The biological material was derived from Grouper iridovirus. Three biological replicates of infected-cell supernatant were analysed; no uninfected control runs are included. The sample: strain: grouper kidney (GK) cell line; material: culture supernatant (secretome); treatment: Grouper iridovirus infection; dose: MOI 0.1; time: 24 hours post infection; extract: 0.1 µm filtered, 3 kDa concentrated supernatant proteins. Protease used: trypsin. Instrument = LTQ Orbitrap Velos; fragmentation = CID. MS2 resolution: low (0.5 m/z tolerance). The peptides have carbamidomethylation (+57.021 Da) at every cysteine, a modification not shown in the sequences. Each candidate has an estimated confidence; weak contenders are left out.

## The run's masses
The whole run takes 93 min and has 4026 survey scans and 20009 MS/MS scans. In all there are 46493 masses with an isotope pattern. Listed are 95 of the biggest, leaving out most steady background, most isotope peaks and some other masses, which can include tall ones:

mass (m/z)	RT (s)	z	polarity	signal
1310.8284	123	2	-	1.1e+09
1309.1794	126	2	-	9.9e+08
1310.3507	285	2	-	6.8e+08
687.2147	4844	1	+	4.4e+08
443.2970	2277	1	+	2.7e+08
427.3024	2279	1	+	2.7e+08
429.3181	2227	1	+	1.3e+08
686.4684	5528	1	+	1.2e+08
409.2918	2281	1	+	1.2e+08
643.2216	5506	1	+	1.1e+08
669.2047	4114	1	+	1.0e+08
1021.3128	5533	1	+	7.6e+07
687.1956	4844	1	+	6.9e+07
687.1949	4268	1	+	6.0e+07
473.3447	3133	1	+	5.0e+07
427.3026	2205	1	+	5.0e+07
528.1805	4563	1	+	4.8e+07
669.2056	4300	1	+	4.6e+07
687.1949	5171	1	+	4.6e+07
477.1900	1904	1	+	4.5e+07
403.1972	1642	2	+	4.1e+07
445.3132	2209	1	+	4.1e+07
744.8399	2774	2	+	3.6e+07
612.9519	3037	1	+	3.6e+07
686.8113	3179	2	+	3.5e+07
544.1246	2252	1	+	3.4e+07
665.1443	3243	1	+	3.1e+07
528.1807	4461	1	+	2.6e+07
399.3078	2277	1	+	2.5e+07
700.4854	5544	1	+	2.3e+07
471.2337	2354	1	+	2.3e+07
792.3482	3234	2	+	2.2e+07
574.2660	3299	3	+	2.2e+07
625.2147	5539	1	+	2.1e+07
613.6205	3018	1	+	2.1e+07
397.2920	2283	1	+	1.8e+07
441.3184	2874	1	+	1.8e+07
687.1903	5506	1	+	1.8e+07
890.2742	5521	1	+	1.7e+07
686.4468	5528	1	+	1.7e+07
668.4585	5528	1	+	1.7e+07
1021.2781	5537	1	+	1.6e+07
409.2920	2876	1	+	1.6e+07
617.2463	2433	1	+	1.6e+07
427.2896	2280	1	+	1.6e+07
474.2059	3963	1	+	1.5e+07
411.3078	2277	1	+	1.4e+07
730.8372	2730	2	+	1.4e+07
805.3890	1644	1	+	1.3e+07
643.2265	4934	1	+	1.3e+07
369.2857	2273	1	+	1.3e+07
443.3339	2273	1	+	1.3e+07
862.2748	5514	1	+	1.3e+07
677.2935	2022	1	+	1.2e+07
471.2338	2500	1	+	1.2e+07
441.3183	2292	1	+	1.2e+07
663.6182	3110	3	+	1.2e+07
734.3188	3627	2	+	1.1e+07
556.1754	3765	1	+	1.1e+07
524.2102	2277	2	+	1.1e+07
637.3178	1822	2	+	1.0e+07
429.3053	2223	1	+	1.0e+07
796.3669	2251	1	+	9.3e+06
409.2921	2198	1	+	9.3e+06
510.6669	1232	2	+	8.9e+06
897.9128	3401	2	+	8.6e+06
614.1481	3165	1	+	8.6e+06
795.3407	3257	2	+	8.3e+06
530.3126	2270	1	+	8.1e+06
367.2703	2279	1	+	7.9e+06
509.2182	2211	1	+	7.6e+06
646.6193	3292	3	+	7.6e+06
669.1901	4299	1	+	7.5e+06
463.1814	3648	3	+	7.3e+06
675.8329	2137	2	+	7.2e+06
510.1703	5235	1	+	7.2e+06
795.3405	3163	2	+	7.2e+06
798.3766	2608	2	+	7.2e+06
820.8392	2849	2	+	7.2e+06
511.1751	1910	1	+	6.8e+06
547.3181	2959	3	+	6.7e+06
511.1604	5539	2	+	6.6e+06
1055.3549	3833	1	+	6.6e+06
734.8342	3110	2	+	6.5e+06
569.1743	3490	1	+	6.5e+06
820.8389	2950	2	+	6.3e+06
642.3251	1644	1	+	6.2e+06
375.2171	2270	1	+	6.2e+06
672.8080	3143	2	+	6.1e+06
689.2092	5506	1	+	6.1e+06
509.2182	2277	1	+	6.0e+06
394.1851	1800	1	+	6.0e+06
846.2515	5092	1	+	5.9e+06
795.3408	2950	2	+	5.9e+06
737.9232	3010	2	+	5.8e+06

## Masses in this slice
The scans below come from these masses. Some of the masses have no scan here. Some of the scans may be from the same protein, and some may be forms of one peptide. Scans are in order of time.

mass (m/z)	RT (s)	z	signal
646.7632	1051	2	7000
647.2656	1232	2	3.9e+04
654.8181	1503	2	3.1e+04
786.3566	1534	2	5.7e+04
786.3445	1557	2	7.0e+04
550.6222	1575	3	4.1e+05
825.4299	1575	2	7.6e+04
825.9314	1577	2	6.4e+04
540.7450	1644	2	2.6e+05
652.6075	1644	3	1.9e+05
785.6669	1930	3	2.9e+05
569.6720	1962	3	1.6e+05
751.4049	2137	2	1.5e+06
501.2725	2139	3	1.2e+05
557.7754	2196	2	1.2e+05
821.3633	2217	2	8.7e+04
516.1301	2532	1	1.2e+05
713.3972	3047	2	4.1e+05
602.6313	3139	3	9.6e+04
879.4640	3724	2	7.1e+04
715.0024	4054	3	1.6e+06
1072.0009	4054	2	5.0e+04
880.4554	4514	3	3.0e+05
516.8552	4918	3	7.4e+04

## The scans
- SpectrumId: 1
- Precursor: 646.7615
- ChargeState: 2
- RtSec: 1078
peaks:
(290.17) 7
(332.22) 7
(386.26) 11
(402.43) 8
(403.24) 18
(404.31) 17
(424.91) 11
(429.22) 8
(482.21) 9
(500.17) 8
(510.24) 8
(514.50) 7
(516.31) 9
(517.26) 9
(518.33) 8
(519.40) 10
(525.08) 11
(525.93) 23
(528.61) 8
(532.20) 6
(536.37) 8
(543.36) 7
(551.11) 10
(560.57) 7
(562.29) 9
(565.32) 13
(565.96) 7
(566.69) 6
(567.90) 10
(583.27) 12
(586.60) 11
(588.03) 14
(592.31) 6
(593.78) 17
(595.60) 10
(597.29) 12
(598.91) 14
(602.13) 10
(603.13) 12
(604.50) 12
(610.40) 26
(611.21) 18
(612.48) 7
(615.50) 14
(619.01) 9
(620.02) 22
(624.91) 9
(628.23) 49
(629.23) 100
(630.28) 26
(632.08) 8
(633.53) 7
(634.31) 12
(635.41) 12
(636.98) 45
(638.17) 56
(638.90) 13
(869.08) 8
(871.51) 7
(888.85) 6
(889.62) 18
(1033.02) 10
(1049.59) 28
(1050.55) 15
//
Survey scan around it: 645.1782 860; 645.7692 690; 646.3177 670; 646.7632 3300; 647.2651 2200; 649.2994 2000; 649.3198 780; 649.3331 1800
Call: NECNENELDR
Estimated confidence: 0.99
Lower-ranked matches: none close
From: Insulin-like domain-containing protein (GIV32, Q5GAI4)
Ion assignments: p-H2O++ 638.17, y_8 1049.59, y_3 403.24, y_7 889.62, y_8 isotope 1050.55, b_3-H2O or y_3-NH3 386.26, b_4-H2O 500.17, y_7-H2O 871.51, y_4-H2O 514.50, y_2 290.17, y_4 532.20

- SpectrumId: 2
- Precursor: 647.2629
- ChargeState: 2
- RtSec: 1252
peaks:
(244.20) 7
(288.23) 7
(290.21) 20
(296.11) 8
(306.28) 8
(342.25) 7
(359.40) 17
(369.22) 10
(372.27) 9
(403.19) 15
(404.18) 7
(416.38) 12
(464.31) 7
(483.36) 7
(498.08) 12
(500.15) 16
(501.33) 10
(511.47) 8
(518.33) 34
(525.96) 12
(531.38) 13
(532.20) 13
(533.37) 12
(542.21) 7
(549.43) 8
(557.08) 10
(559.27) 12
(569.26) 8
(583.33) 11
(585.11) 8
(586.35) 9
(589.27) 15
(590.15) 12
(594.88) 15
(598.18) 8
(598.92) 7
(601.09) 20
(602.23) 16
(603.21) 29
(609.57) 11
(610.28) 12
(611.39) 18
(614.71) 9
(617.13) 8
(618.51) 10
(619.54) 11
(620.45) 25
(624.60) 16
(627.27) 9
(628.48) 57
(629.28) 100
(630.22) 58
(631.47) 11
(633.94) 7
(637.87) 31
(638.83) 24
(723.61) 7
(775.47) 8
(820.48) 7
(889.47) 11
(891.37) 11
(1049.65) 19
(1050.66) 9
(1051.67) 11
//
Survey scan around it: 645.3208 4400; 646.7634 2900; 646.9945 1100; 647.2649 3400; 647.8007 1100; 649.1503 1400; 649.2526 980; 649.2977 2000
Call: NECNENELDR isolated at M+1
Estimated confidence: 0.98
Lower-ranked matches: none close
From: Insulin-like domain-containing protein (GIV32, Q5GAI4)
Ion assignments: b_5-H2O 629.28, b_4 518.33, p-H2O++ 637.87, y_2 290.21, y_8 1049.65, b_4-H2O 500.15, y_3 403.19, y_4 532.20, y_7 889.47, y_8 isotope 1050.66, y_6 775.47, b_2 244.20

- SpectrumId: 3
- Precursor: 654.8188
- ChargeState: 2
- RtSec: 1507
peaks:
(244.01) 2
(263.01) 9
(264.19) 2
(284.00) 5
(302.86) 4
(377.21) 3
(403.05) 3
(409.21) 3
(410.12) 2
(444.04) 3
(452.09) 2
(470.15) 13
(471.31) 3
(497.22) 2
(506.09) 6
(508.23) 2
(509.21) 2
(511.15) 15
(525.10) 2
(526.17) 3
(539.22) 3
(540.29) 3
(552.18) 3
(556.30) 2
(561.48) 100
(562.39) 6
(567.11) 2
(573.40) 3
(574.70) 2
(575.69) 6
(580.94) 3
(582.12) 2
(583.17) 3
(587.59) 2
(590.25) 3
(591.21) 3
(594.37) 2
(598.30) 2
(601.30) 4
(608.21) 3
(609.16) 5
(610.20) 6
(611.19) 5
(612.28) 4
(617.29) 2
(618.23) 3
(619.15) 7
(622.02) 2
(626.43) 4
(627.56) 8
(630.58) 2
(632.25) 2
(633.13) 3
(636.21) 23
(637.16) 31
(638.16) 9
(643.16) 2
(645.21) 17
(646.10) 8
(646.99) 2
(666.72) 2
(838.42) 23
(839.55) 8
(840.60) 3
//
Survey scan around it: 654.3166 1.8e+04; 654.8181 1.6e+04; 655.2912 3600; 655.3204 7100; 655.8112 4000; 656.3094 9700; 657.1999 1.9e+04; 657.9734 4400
Call: GEPGEPGSAGPAGPK isolated at M+1
Estimated confidence: 0.98
Lower-ranked matches: none close
From: Collagen-like protein (GIV63, Q5GAF3)
Ion assignments: y_13++ 561.48, y_10 838.42, p-H2O++ 645.21, b_5 470.15, y_10 isotope 839.55, b_5 isotope 471.31, y_6 526.17, a_6 539.22, y_6-NH3 509.21

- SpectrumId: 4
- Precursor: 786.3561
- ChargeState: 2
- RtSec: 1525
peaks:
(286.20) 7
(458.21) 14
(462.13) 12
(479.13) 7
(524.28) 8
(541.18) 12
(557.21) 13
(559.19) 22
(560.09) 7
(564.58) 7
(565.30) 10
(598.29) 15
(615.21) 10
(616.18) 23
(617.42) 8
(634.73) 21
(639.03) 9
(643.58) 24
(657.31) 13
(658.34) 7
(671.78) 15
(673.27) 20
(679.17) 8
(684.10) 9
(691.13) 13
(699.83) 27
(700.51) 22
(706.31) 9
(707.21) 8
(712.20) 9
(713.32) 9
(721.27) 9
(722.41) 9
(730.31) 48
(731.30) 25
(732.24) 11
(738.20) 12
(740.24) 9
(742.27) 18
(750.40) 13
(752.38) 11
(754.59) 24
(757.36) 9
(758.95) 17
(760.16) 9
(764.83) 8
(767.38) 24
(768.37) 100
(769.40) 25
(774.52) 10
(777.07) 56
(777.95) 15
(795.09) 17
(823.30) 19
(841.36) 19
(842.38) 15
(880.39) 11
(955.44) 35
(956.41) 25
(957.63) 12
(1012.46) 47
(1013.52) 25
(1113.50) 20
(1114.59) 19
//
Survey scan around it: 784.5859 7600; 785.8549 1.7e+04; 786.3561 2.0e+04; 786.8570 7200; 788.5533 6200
Call: GDIGDTGPQGPNGEEK isolated at M+1
Estimated confidence: 0.99
Lower-ranked matches: none close
From: Collagen-like protein (GIV63, Q5GAF3)
Ion assignments: p-H2O++ 777.07, y_7 730.31, y_10 1012.46, y_9 955.44, y_14++ 699.83, y_9 isotope 956.41, y_10 isotope 1013.52, y_7 isotope 731.30, b_7 616.18, b_6 559.19, y_6 673.27, y_11 1113.50, b_9-H2O 823.30, b_9 841.36, b_7-H2O 598.29, b_5 458.21, y_11++ 557.21, b_6-H2O 541.18, y_4 462.13, b_10-H2O 880.39, b_8 713.32, y_15++ 757.36, b_6 isotope 560.09, b_3 286.20

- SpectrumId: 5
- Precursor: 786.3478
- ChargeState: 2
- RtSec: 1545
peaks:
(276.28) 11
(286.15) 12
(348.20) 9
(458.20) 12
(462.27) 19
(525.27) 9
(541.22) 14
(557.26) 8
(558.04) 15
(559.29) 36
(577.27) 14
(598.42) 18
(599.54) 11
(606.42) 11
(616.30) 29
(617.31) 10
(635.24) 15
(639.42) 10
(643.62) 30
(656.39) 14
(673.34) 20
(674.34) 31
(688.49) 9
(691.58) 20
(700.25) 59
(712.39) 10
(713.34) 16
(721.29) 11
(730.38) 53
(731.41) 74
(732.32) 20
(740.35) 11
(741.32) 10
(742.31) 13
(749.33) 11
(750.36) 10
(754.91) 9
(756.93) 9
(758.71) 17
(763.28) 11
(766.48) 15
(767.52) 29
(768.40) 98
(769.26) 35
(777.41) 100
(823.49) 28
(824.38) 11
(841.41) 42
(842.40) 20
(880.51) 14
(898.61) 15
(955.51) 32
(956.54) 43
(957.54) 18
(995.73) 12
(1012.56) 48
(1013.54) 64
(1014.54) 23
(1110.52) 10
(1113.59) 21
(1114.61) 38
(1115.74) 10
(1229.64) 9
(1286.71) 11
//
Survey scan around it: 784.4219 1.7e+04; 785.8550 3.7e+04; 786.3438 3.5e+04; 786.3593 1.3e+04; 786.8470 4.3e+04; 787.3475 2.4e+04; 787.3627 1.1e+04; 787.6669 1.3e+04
Call: GDIGDTGPQGPN(+0.98)GEEK
Estimated confidence: 0.98
Lower-ranked matches: none close
From: Collagen-like protein (GIV63, Q5GAF3)
Ion assignments: p-H2O++ 777.41, y_7 731.41, y_10 1013.54, y_14++ 700.25, y_9 956.54, b_9 841.41, y_11 1114.61, b_6 559.29, y_6 674.34, b_7 616.30, b_9-H2O 823.49, y_10 isotope 1014.54, y_7 isotope 732.32, y_4 462.27, y_9 isotope 957.54, b_8 713.34, y_11++ 558.04, y_5 577.27, b_6-H2O 541.22, y_6-H2O 656.39, b_10-H2O 880.51, b_3 286.15, b_5 458.20, y_2 276.28, y_13 1286.71, y_11 isotope 1115.74, b_12 1110.52, b_7 isotope 617.31, y_12 1229.64

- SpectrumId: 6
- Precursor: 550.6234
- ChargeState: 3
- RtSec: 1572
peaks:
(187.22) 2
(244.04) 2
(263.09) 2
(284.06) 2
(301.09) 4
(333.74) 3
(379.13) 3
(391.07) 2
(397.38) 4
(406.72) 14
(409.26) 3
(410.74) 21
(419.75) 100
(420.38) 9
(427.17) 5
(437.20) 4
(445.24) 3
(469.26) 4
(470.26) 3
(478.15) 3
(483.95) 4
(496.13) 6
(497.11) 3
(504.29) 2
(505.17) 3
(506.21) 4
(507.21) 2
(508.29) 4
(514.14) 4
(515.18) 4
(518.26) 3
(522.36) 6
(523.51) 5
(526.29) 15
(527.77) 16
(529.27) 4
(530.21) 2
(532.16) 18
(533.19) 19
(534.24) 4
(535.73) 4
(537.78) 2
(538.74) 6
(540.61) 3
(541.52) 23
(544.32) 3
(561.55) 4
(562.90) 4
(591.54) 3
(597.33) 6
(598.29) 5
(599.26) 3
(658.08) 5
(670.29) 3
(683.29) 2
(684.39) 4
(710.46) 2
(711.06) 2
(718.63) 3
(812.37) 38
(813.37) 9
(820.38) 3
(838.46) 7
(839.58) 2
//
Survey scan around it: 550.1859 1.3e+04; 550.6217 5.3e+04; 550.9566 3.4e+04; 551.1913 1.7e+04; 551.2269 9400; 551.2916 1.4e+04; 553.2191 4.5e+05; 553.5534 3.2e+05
Call: TIKGEPGEPGSAGPAGPK
Estimated confidence: 0.99
Lower-ranked matches: none close
From: Collagen-like protein (GIV63, Q5GAF3)
Ion assignments: y_10++ 419.75, b_8 812.37, y_10-H2O++ 410.74, y_6 526.29, b_8++ 406.72, b_8 isotope 813.37, y_10 838.46, y_7 597.33, y_8 684.39, b_5 529.27, y_3 301.09, y_6-H2O 508.29, y_5 469.26, y_10 isotope 839.58, b_7 683.29

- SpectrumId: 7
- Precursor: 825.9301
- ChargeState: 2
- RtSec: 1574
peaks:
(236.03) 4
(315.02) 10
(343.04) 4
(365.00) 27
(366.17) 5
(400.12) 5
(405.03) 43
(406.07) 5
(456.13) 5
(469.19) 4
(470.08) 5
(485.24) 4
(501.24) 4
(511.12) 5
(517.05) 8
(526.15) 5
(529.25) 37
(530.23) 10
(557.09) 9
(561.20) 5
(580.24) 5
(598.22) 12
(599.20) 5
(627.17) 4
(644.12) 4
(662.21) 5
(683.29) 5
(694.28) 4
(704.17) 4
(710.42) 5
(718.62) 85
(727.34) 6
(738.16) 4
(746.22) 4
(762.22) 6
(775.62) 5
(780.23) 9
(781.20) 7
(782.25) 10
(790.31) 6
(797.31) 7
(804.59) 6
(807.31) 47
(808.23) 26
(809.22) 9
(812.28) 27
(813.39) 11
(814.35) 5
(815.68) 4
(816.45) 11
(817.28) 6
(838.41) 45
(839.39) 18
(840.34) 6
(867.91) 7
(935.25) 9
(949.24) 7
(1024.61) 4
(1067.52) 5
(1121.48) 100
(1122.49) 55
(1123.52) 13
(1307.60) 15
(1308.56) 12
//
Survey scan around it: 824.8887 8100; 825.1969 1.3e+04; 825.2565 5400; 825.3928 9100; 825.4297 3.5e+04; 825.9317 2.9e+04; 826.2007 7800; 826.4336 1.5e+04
Call: TIKGEPGEPGSAGPAGPK isolated at M+1
Estimated confidence: 0.99
Lower-ranked matches: none close
From: Collagen-like protein (GIV63, Q5GAF3)
Ion assignments: y_13 1121.48, y_16++ 718.62, y_13 isotope 1122.49, y_10 838.41, b_5 529.25, b_8 812.28, y_10 isotope 839.39, y_15 1307.60, a_6 598.22, y_15 isotope 1308.56, p-H2O++ 816.45, b_8 isotope 813.39, b_5 isotope 530.23, b_4 400.12, y_13++ 561.20, y_6 526.15, y_7-NH3 580.24, b_7 683.29, a_5 501.24, y_5 469.19, y_12 1024.61, b_3 343.04

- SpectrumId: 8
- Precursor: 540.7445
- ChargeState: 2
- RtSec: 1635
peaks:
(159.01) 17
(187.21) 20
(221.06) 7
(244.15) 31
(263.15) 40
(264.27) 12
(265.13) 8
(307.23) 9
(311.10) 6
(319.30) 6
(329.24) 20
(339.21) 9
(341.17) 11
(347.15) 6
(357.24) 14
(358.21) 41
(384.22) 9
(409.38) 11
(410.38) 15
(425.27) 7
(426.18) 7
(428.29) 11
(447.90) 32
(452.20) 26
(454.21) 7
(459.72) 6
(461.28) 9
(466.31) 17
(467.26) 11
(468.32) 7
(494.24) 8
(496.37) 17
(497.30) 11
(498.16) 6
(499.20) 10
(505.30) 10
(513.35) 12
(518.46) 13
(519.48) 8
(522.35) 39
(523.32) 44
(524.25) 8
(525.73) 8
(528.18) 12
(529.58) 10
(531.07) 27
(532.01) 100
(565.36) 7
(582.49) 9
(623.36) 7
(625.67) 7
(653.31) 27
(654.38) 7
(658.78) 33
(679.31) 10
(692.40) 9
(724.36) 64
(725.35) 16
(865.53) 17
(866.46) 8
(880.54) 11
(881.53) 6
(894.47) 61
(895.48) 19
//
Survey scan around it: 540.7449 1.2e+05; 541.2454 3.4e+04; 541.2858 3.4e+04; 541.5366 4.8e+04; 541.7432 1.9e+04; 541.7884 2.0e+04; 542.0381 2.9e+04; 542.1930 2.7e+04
Call: SVGLADACCK
Estimated confidence: 0.99
Lower-ranked matches: none close
From: Insulin-like domain-containing protein (GIV32, Q5GAI4)
Ion assignments: p-H2O++ 532.01, y_6 724.36, y_8 894.47, y_8++ 447.90, b_3 244.15, y_5 653.31, a_4 329.24, b_2 187.21, y_8 isotope 895.48, y_6 isotope 725.35, b_5-H2O or y_7-H2O++ 410.38, b_4 357.24, b_5 428.29, y_3 467.26, b_4-H2O 339.21, y_2 307.23, y_5 isotope 654.38

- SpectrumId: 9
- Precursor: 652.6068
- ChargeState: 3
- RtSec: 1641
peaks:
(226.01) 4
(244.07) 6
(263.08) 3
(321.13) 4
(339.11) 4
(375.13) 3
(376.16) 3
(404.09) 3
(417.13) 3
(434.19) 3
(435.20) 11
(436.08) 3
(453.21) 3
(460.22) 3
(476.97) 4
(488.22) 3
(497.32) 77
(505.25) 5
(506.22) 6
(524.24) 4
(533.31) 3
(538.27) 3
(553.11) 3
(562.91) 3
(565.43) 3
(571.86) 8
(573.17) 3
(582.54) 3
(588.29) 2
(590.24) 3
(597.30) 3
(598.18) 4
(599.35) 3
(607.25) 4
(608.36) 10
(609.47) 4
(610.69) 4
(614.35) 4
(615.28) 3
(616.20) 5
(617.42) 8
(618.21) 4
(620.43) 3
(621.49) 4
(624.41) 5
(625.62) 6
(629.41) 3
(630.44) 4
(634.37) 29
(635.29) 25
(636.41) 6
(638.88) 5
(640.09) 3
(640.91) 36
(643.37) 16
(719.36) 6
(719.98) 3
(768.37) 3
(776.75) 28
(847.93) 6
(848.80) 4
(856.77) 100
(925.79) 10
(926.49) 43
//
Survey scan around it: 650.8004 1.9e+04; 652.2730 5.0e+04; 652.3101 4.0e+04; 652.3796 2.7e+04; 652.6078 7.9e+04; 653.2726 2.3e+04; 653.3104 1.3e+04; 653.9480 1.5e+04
Call: NECNENELDRYCNPK isolated at M+1
Estimated confidence: 0.55
Lower-ranked matches: NECNENELDRYCN(+0.98)PK (prob. 0.15); NECN(+0.98)ENELDRYCNPK (prob. 0.15); NECNEN(+0.98)ELDRYCNPK (prob. 0.10)
From: Insulin-like domain-containing protein (GIV32, Q5GAI4)
Ion assignments for the first candidate: y_13++ or b_13++ 856.77, y_12++ 776.75, y_14-H2O+++ 608.36, b_3 404.09, a_3 376.16

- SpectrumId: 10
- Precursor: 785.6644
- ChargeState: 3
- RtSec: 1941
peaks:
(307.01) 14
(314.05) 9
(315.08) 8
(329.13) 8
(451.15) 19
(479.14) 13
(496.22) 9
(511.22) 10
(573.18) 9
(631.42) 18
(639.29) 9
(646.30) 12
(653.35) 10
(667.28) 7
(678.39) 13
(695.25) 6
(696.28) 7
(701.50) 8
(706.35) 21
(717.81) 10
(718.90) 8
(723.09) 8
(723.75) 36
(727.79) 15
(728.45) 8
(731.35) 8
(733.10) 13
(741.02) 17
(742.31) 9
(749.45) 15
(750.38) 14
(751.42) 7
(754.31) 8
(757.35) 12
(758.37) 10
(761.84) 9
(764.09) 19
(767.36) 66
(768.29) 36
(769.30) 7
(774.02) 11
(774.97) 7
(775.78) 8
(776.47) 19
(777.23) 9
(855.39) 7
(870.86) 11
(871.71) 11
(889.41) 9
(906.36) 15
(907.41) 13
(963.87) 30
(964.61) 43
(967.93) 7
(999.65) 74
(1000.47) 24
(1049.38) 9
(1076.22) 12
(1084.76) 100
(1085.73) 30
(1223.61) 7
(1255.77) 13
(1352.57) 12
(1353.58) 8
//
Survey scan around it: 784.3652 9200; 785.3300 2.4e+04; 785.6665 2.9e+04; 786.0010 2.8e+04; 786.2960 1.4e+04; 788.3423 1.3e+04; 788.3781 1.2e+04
Call: SVGLADACCKNECNENELDR isolated at M+1
Estimated confidence: 0.98
Lower-ranked matches: none close
From: Insulin-like domain-containing protein (GIV32, Q5GAI4)
Ion assignments: y_18++ 1084.76, y_16++ 999.65, y_18+++ 723.75, y_15++ 963.87, y_14++ or a_9 906.36, y_5 646.30, y_13++ 870.86, b_12++ 653.35, y_7 889.41, y_8 1049.38

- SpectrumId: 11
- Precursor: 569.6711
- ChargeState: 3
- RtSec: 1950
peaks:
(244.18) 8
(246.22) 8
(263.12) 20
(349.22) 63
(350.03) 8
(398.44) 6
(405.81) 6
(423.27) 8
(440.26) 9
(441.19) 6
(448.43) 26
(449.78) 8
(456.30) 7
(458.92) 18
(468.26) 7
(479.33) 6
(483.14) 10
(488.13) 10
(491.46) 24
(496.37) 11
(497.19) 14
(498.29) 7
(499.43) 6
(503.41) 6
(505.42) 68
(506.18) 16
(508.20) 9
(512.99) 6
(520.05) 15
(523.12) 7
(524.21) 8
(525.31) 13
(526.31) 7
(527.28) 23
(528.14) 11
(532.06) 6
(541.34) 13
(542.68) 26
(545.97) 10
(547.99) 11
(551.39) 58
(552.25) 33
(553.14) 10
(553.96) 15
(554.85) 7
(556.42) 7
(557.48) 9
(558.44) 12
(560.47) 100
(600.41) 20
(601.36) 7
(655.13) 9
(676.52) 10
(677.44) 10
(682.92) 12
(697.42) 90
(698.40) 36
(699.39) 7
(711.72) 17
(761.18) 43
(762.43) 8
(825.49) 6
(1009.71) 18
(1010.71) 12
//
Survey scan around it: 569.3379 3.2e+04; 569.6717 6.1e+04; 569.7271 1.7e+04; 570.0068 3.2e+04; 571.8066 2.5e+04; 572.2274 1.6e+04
Call: GKVLN(+0.98)GQKALPPAPSTK
Estimated confidence: 0.70
Lower-ranked matches: GKVLNGQKALPPAPSTK isolated at M+1 (prob. 0.20); something else (prob. 0.10)
From: Fibroblast growth factor 10 (GIV79, Q5GAD7)
Ion assignments for the first candidate: y_11-H2O++ 560.47, y_7 697.42, y_10++ 505.42, y_7++ 349.22, y_15++ 761.18, y_6 600.41, y_10 1009.71, b_5-NH3 or y_10-H2O++ 496.37, y_15+++ 508.20, y_6 isotope 601.36, b_4 398.44, y_5 503.41, y_8++ 405.81, y_16++ 825.49

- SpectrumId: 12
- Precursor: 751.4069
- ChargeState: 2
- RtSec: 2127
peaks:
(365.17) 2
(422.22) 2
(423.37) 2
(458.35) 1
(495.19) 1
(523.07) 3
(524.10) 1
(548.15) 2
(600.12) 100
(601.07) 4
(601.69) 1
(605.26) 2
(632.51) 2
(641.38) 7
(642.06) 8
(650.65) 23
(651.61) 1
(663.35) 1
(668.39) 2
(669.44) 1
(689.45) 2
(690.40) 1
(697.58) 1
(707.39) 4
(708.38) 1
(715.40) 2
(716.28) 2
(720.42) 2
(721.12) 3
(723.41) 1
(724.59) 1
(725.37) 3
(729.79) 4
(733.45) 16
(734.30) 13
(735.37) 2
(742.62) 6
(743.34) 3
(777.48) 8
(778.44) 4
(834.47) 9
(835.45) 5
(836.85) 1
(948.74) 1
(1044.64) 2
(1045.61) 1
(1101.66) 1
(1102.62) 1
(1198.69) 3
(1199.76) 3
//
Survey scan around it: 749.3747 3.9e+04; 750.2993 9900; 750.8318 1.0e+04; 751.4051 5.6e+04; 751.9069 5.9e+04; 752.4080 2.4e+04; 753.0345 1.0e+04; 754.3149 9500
Call: TTTPGPIGPPGPQGPK
Estimated confidence: 0.90
Lower-ranked matches: none close
From: Collagen-like protein (GIV63, Q5GAF3)
Ion assignments: y_13++ 600.12, y_14++ 650.65, y_9 834.47, y_8 777.48, y_14-H2O++ 641.38, p-H2O++ 742.62, y_9 isotope 835.45, b_8-H2O 707.39, y_8 isotope 778.44, b_8 725.37, y_11++ 523.07, y_13 1198.69, y_11 1044.64, b_8-H2O isotope 708.38

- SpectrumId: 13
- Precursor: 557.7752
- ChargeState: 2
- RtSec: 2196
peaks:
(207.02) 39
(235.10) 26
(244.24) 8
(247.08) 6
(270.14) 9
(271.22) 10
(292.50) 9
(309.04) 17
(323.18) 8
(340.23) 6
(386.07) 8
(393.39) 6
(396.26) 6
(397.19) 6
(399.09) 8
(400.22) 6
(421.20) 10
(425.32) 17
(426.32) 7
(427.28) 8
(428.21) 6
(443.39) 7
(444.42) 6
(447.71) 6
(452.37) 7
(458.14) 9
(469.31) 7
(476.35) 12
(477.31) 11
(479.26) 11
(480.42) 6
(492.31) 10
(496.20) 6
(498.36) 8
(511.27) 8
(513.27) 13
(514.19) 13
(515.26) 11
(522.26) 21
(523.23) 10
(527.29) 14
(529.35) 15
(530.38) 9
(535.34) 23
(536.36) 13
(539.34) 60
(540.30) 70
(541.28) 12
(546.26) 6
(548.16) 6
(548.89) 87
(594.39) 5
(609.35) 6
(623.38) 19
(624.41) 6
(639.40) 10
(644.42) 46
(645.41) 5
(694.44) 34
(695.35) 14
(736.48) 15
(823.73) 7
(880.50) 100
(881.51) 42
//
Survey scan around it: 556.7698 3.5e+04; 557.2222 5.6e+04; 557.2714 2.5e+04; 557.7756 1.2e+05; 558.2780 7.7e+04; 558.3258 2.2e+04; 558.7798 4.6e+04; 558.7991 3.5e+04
Call: AQPVQVAEGSE
Estimated confidence: 0.95
Lower-ranked matches: none close
From: Gelsolin (GSN, Q3SX14, Bos taurus), a common contaminant
Ion assignments: b_9 880.50, p-H2O++ 548.89, b_9 isotope 881.51, b_7 694.44, y_2 235.10, b_6 623.38, b_7 isotope 695.35, y_4 421.20, y_5 492.31, b_4 396.26, b_6 isotope 624.41

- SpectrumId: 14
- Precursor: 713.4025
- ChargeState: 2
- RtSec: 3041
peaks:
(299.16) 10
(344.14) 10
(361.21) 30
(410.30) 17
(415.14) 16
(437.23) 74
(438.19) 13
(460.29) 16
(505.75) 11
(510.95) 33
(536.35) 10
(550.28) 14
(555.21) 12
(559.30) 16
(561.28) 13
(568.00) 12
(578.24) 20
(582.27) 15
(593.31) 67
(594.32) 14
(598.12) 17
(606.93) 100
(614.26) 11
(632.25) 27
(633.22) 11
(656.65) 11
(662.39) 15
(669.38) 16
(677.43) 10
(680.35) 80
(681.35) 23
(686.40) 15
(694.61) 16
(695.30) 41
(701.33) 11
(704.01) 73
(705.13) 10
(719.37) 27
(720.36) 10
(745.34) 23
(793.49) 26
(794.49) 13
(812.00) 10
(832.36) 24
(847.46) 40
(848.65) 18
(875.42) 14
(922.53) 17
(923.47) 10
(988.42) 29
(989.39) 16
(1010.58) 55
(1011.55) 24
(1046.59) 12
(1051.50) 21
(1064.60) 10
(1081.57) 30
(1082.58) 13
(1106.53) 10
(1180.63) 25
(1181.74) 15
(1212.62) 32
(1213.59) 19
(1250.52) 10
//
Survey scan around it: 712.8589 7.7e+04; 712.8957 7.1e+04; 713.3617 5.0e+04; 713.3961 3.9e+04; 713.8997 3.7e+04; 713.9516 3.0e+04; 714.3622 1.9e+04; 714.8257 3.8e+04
Call: IVMAYQGTTVTIK isolated at M+1
Estimated confidence: 0.99
Lower-ranked matches: none close
From: Fibroblast growth factor 10 (GIV79, Q5GAD7)
Ion assignments: y_11++ 606.93, p-H2O++ 704.01, y_9 1010.58, y_8 847.46, y_11 1212.62, y_10 1081.57, y_3 361.21, y_7 719.37, y_9 isotope 1011.55, b_7-H2O 745.34, b_5 578.24, y_11 isotope 1213.59, y_8 isotope 848.65, y_4 460.29, b_4 415.14, y_6 662.39, a_5 550.28, y_5 561.28, y_10 isotope 1082.58, b_10-H2O 1046.59, y_9++ 505.75, b_10 1064.60, y_7 isotope 720.36, b_3 344.14

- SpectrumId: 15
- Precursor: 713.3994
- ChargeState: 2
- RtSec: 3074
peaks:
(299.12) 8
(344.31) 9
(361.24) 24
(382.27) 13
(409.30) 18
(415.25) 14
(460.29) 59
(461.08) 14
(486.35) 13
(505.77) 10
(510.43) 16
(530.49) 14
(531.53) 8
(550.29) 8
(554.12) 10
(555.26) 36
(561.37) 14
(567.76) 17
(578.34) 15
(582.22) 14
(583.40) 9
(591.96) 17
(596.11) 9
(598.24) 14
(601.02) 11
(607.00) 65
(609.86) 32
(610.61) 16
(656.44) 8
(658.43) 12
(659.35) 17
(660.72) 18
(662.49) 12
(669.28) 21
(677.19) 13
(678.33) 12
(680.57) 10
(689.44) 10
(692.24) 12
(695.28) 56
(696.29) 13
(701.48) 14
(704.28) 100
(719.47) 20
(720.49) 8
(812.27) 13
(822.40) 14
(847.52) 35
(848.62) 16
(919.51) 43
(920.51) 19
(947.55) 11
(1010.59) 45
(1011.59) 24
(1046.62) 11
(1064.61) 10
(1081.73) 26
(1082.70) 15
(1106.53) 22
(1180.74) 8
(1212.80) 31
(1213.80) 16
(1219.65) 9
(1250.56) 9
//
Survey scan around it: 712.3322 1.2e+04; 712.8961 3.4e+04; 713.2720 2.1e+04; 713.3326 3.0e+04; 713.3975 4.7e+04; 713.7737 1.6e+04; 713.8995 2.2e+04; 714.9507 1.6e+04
Call: IVMAYQGTTVTIK isolated at M+1
Estimated confidence: 0.99
Lower-ranked matches: none close
From: Fibroblast growth factor 10 (GIV79, Q5GAD7)
Ion assignments: p-H2O++ 704.28, y_11++ 607.00, y_4 460.29, y_9 1010.59, y_8 847.52, y_11 1212.80, y_10 1081.73, y_3 361.24, y_9 isotope 1011.59, y_7 719.47, y_8 isotope 848.62, y_11 isotope 1213.80, y_10 isotope 1082.70, b_5 578.34, y_7-H2O 701.48, y_5 561.37, b_4 415.25, y_6 662.49, b_10-H2O 1046.62, b_9-H2O 947.55, b_10 1064.61, b_6-NH3 689.44, y_9++ 505.77, b_3 344.31, y_7 isotope 720.49, a_5 550.29, y_12++ 656.44

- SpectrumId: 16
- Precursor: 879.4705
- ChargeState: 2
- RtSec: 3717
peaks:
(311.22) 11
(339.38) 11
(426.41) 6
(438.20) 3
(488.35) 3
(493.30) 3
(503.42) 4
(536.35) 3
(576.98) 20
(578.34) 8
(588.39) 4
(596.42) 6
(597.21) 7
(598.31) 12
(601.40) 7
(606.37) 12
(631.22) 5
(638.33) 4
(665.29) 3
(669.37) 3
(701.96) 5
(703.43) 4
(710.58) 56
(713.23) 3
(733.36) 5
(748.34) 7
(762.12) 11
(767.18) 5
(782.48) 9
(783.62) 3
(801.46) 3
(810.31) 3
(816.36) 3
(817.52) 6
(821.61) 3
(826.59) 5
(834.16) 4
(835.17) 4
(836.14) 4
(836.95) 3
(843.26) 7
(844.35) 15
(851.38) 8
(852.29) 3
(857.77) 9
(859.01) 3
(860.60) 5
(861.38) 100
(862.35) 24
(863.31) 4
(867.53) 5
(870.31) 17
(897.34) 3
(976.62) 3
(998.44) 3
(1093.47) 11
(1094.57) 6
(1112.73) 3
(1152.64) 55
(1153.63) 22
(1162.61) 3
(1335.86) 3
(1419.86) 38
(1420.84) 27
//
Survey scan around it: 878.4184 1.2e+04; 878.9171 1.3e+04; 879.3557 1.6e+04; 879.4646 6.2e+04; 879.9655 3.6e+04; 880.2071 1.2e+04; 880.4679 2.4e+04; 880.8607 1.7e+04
Call: APGIPGLPGTDGEGLPGPR
Estimated confidence: 0.99
Lower-ranked matches: none close
From: Collagen-like protein (GIV63, Q5GAF3)
Ion assignments: b_10 861.38, y_15++ 710.58, y_12 1152.64, y_15 1419.86, y_15 isotope 1420.84, b_10 isotope 862.35, y_12 isotope 1153.63, y_12++ 576.98, p-H2O++ 870.31, y_18++ 844.35, b_7 606.37, b_4 339.38, y_3-H2O or a_4 311.22, y_8 782.48, y_4 426.41, y_6 596.42, y_16++ 767.18, b_7-H2O 588.39, b_8 703.43, b_11 976.62, b_13 1162.61, y_8 isotope 783.62, b_6 493.30, y_10 998.44

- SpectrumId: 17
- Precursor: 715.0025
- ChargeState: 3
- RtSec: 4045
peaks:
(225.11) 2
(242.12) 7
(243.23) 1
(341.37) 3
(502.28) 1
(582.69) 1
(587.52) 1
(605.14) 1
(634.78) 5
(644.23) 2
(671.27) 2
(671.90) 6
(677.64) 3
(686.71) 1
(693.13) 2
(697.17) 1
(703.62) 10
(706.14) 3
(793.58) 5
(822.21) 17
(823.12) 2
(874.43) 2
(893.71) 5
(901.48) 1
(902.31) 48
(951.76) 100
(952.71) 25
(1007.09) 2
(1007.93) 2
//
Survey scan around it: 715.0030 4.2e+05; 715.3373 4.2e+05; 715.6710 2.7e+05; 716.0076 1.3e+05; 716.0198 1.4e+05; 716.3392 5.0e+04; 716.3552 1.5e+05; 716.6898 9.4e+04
Call: LQVCGGELIDALTEHCGDR
Estimated confidence: 0.90
Lower-ranked matches: none close
From: Insulin-like domain-containing protein (GIV32, Q5GAI4)
Ion assignments: y_17++ 951.76, y_16++ 902.31, y_15++ 822.21, b_2 242.12, y_14++ 793.58, b_3 341.37, y_5 644.23, b_2-NH3 225.11

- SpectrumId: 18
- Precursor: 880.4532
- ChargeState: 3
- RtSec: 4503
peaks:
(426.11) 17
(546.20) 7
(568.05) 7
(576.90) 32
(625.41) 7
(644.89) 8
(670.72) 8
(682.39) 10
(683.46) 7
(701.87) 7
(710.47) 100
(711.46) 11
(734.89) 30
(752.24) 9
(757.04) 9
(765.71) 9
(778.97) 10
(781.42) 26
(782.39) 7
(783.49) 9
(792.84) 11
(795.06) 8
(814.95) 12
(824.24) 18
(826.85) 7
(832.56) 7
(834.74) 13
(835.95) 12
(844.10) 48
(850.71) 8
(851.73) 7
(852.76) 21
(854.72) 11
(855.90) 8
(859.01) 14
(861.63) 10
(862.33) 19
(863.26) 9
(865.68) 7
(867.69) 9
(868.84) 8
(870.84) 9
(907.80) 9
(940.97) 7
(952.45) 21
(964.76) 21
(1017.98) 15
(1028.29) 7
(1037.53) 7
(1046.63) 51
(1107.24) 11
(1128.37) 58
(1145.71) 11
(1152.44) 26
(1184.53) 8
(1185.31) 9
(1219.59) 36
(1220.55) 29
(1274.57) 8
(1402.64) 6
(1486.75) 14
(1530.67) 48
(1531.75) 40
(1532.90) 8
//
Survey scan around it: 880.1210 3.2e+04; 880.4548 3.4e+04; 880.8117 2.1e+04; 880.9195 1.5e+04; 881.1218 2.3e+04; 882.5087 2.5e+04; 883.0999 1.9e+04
Call: GEPGEAGIIGAPGIPGLPGTDGEGLPGPR isolated at M+1
Estimated confidence: 0.90
Lower-ranked matches: none close
From: Collagen-like protein (GIV63, Q5GAF3)
Ion assignments: y_15++ 710.47, y_18++ 844.10, b_14 1219.59, y_12++ 576.90, b_17-H2O++ 734.89, b_14 isotope 1220.55, y_12 1152.44, b_11 952.45, y_21++ 964.76, b_9 824.24, y_4 426.11, b_17 1486.75, b_18++ 792.84, b_25++ 1107.24, b_18-H2O++ 783.49, y_20++ 907.80, b_27++ 1184.53, y_11-H2O 1037.53, y_15-NH3 1402.64

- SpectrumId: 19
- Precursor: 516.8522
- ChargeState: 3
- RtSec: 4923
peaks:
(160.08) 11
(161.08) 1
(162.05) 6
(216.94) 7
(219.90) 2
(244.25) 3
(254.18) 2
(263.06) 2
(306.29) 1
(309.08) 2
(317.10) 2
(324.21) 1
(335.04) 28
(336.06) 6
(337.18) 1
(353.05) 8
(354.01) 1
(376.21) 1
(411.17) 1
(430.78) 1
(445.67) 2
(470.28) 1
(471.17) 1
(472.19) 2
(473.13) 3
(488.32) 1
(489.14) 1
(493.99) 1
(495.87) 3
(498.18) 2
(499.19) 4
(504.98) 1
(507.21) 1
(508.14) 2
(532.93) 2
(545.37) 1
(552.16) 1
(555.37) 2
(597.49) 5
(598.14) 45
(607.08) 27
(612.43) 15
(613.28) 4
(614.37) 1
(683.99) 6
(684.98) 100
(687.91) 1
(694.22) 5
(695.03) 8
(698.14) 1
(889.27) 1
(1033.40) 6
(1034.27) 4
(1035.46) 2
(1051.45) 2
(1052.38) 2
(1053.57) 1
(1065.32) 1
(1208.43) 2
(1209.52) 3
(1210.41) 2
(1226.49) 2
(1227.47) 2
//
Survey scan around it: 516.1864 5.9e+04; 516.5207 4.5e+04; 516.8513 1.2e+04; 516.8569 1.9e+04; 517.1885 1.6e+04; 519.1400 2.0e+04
Call: no peptide assigned

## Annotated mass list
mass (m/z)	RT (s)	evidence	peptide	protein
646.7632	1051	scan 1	NECNENELDR	GIV32
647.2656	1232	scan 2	NECNENELDR isolated at M+1	GIV32
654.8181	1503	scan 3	GEPGEPGSAGPAGPK isolated at M+1	GIV63
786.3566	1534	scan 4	GDIGDTGPQGPNGEEK isolated at M+1	GIV63
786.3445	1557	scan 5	GDIGDTGPQGPN(+0.98)GEEK	GIV63
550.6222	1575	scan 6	TIKGEPGEPGSAGPAGPK	GIV63
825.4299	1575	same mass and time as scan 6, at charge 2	TIKGEPGEPGSAGPAGPK	GIV63
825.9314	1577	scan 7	TIKGEPGEPGSAGPAGPK isolated at M+1	GIV63
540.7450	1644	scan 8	SVGLADACCK	GIV32
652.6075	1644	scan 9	NECNENELDRYCNPK isolated at M+1 (uncertain)	GIV32
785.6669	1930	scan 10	SVGLADACCKNECNENELDR isolated at M+1	GIV32
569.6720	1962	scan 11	GKVLN(+0.98)GQKALPPAPSTK (uncertain)	GIV79
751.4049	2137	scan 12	TTTPGPIGPPGPQGPK	GIV63
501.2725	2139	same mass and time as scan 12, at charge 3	TTTPGPIGPPGPQGPK	GIV63
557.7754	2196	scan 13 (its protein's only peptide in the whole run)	AQPVQVAEGSE	GSN of Bos taurus, a contaminant (rests on one peptide)
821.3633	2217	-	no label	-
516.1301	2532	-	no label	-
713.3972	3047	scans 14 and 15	IVMAYQGTTVTIK isolated at M+1	GIV79
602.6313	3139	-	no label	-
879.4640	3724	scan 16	APGIPGLPGTDGEGLPGPR	GIV63
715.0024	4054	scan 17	LQVCGGELIDALTEHCGDR	GIV32
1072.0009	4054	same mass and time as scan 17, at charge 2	LQVCGGELIDALTEHCGDR	GIV32
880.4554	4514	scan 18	GEPGEAGIIGAPGIPGLPGTDGEGLPGPR isolated at M+1	GIV63
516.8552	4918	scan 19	no label	-

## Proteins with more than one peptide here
- Scans 1, 2, 8, 9, 10 and 17: 5 peptides of Insulin-like domain-containing protein (GIV32, Q5GAI4). These scans cover residues 21-39 and 53-77 of its 264 residues.
- Scans 3, 4, 5, 6, 7, 12, 16 and 18: 6 peptides of Collagen-like protein (GIV63, Q5GAF3). These scans cover residues 63-78, 186-214, 257-272 and 304-321 of its 367 residues.
- Scans 11, 14 and 15: 2 peptides of Fibroblast growth factor 10 (GIV79, Q5GAD7). These scans cover residues 48-60 and 124-140 of its 165 residues.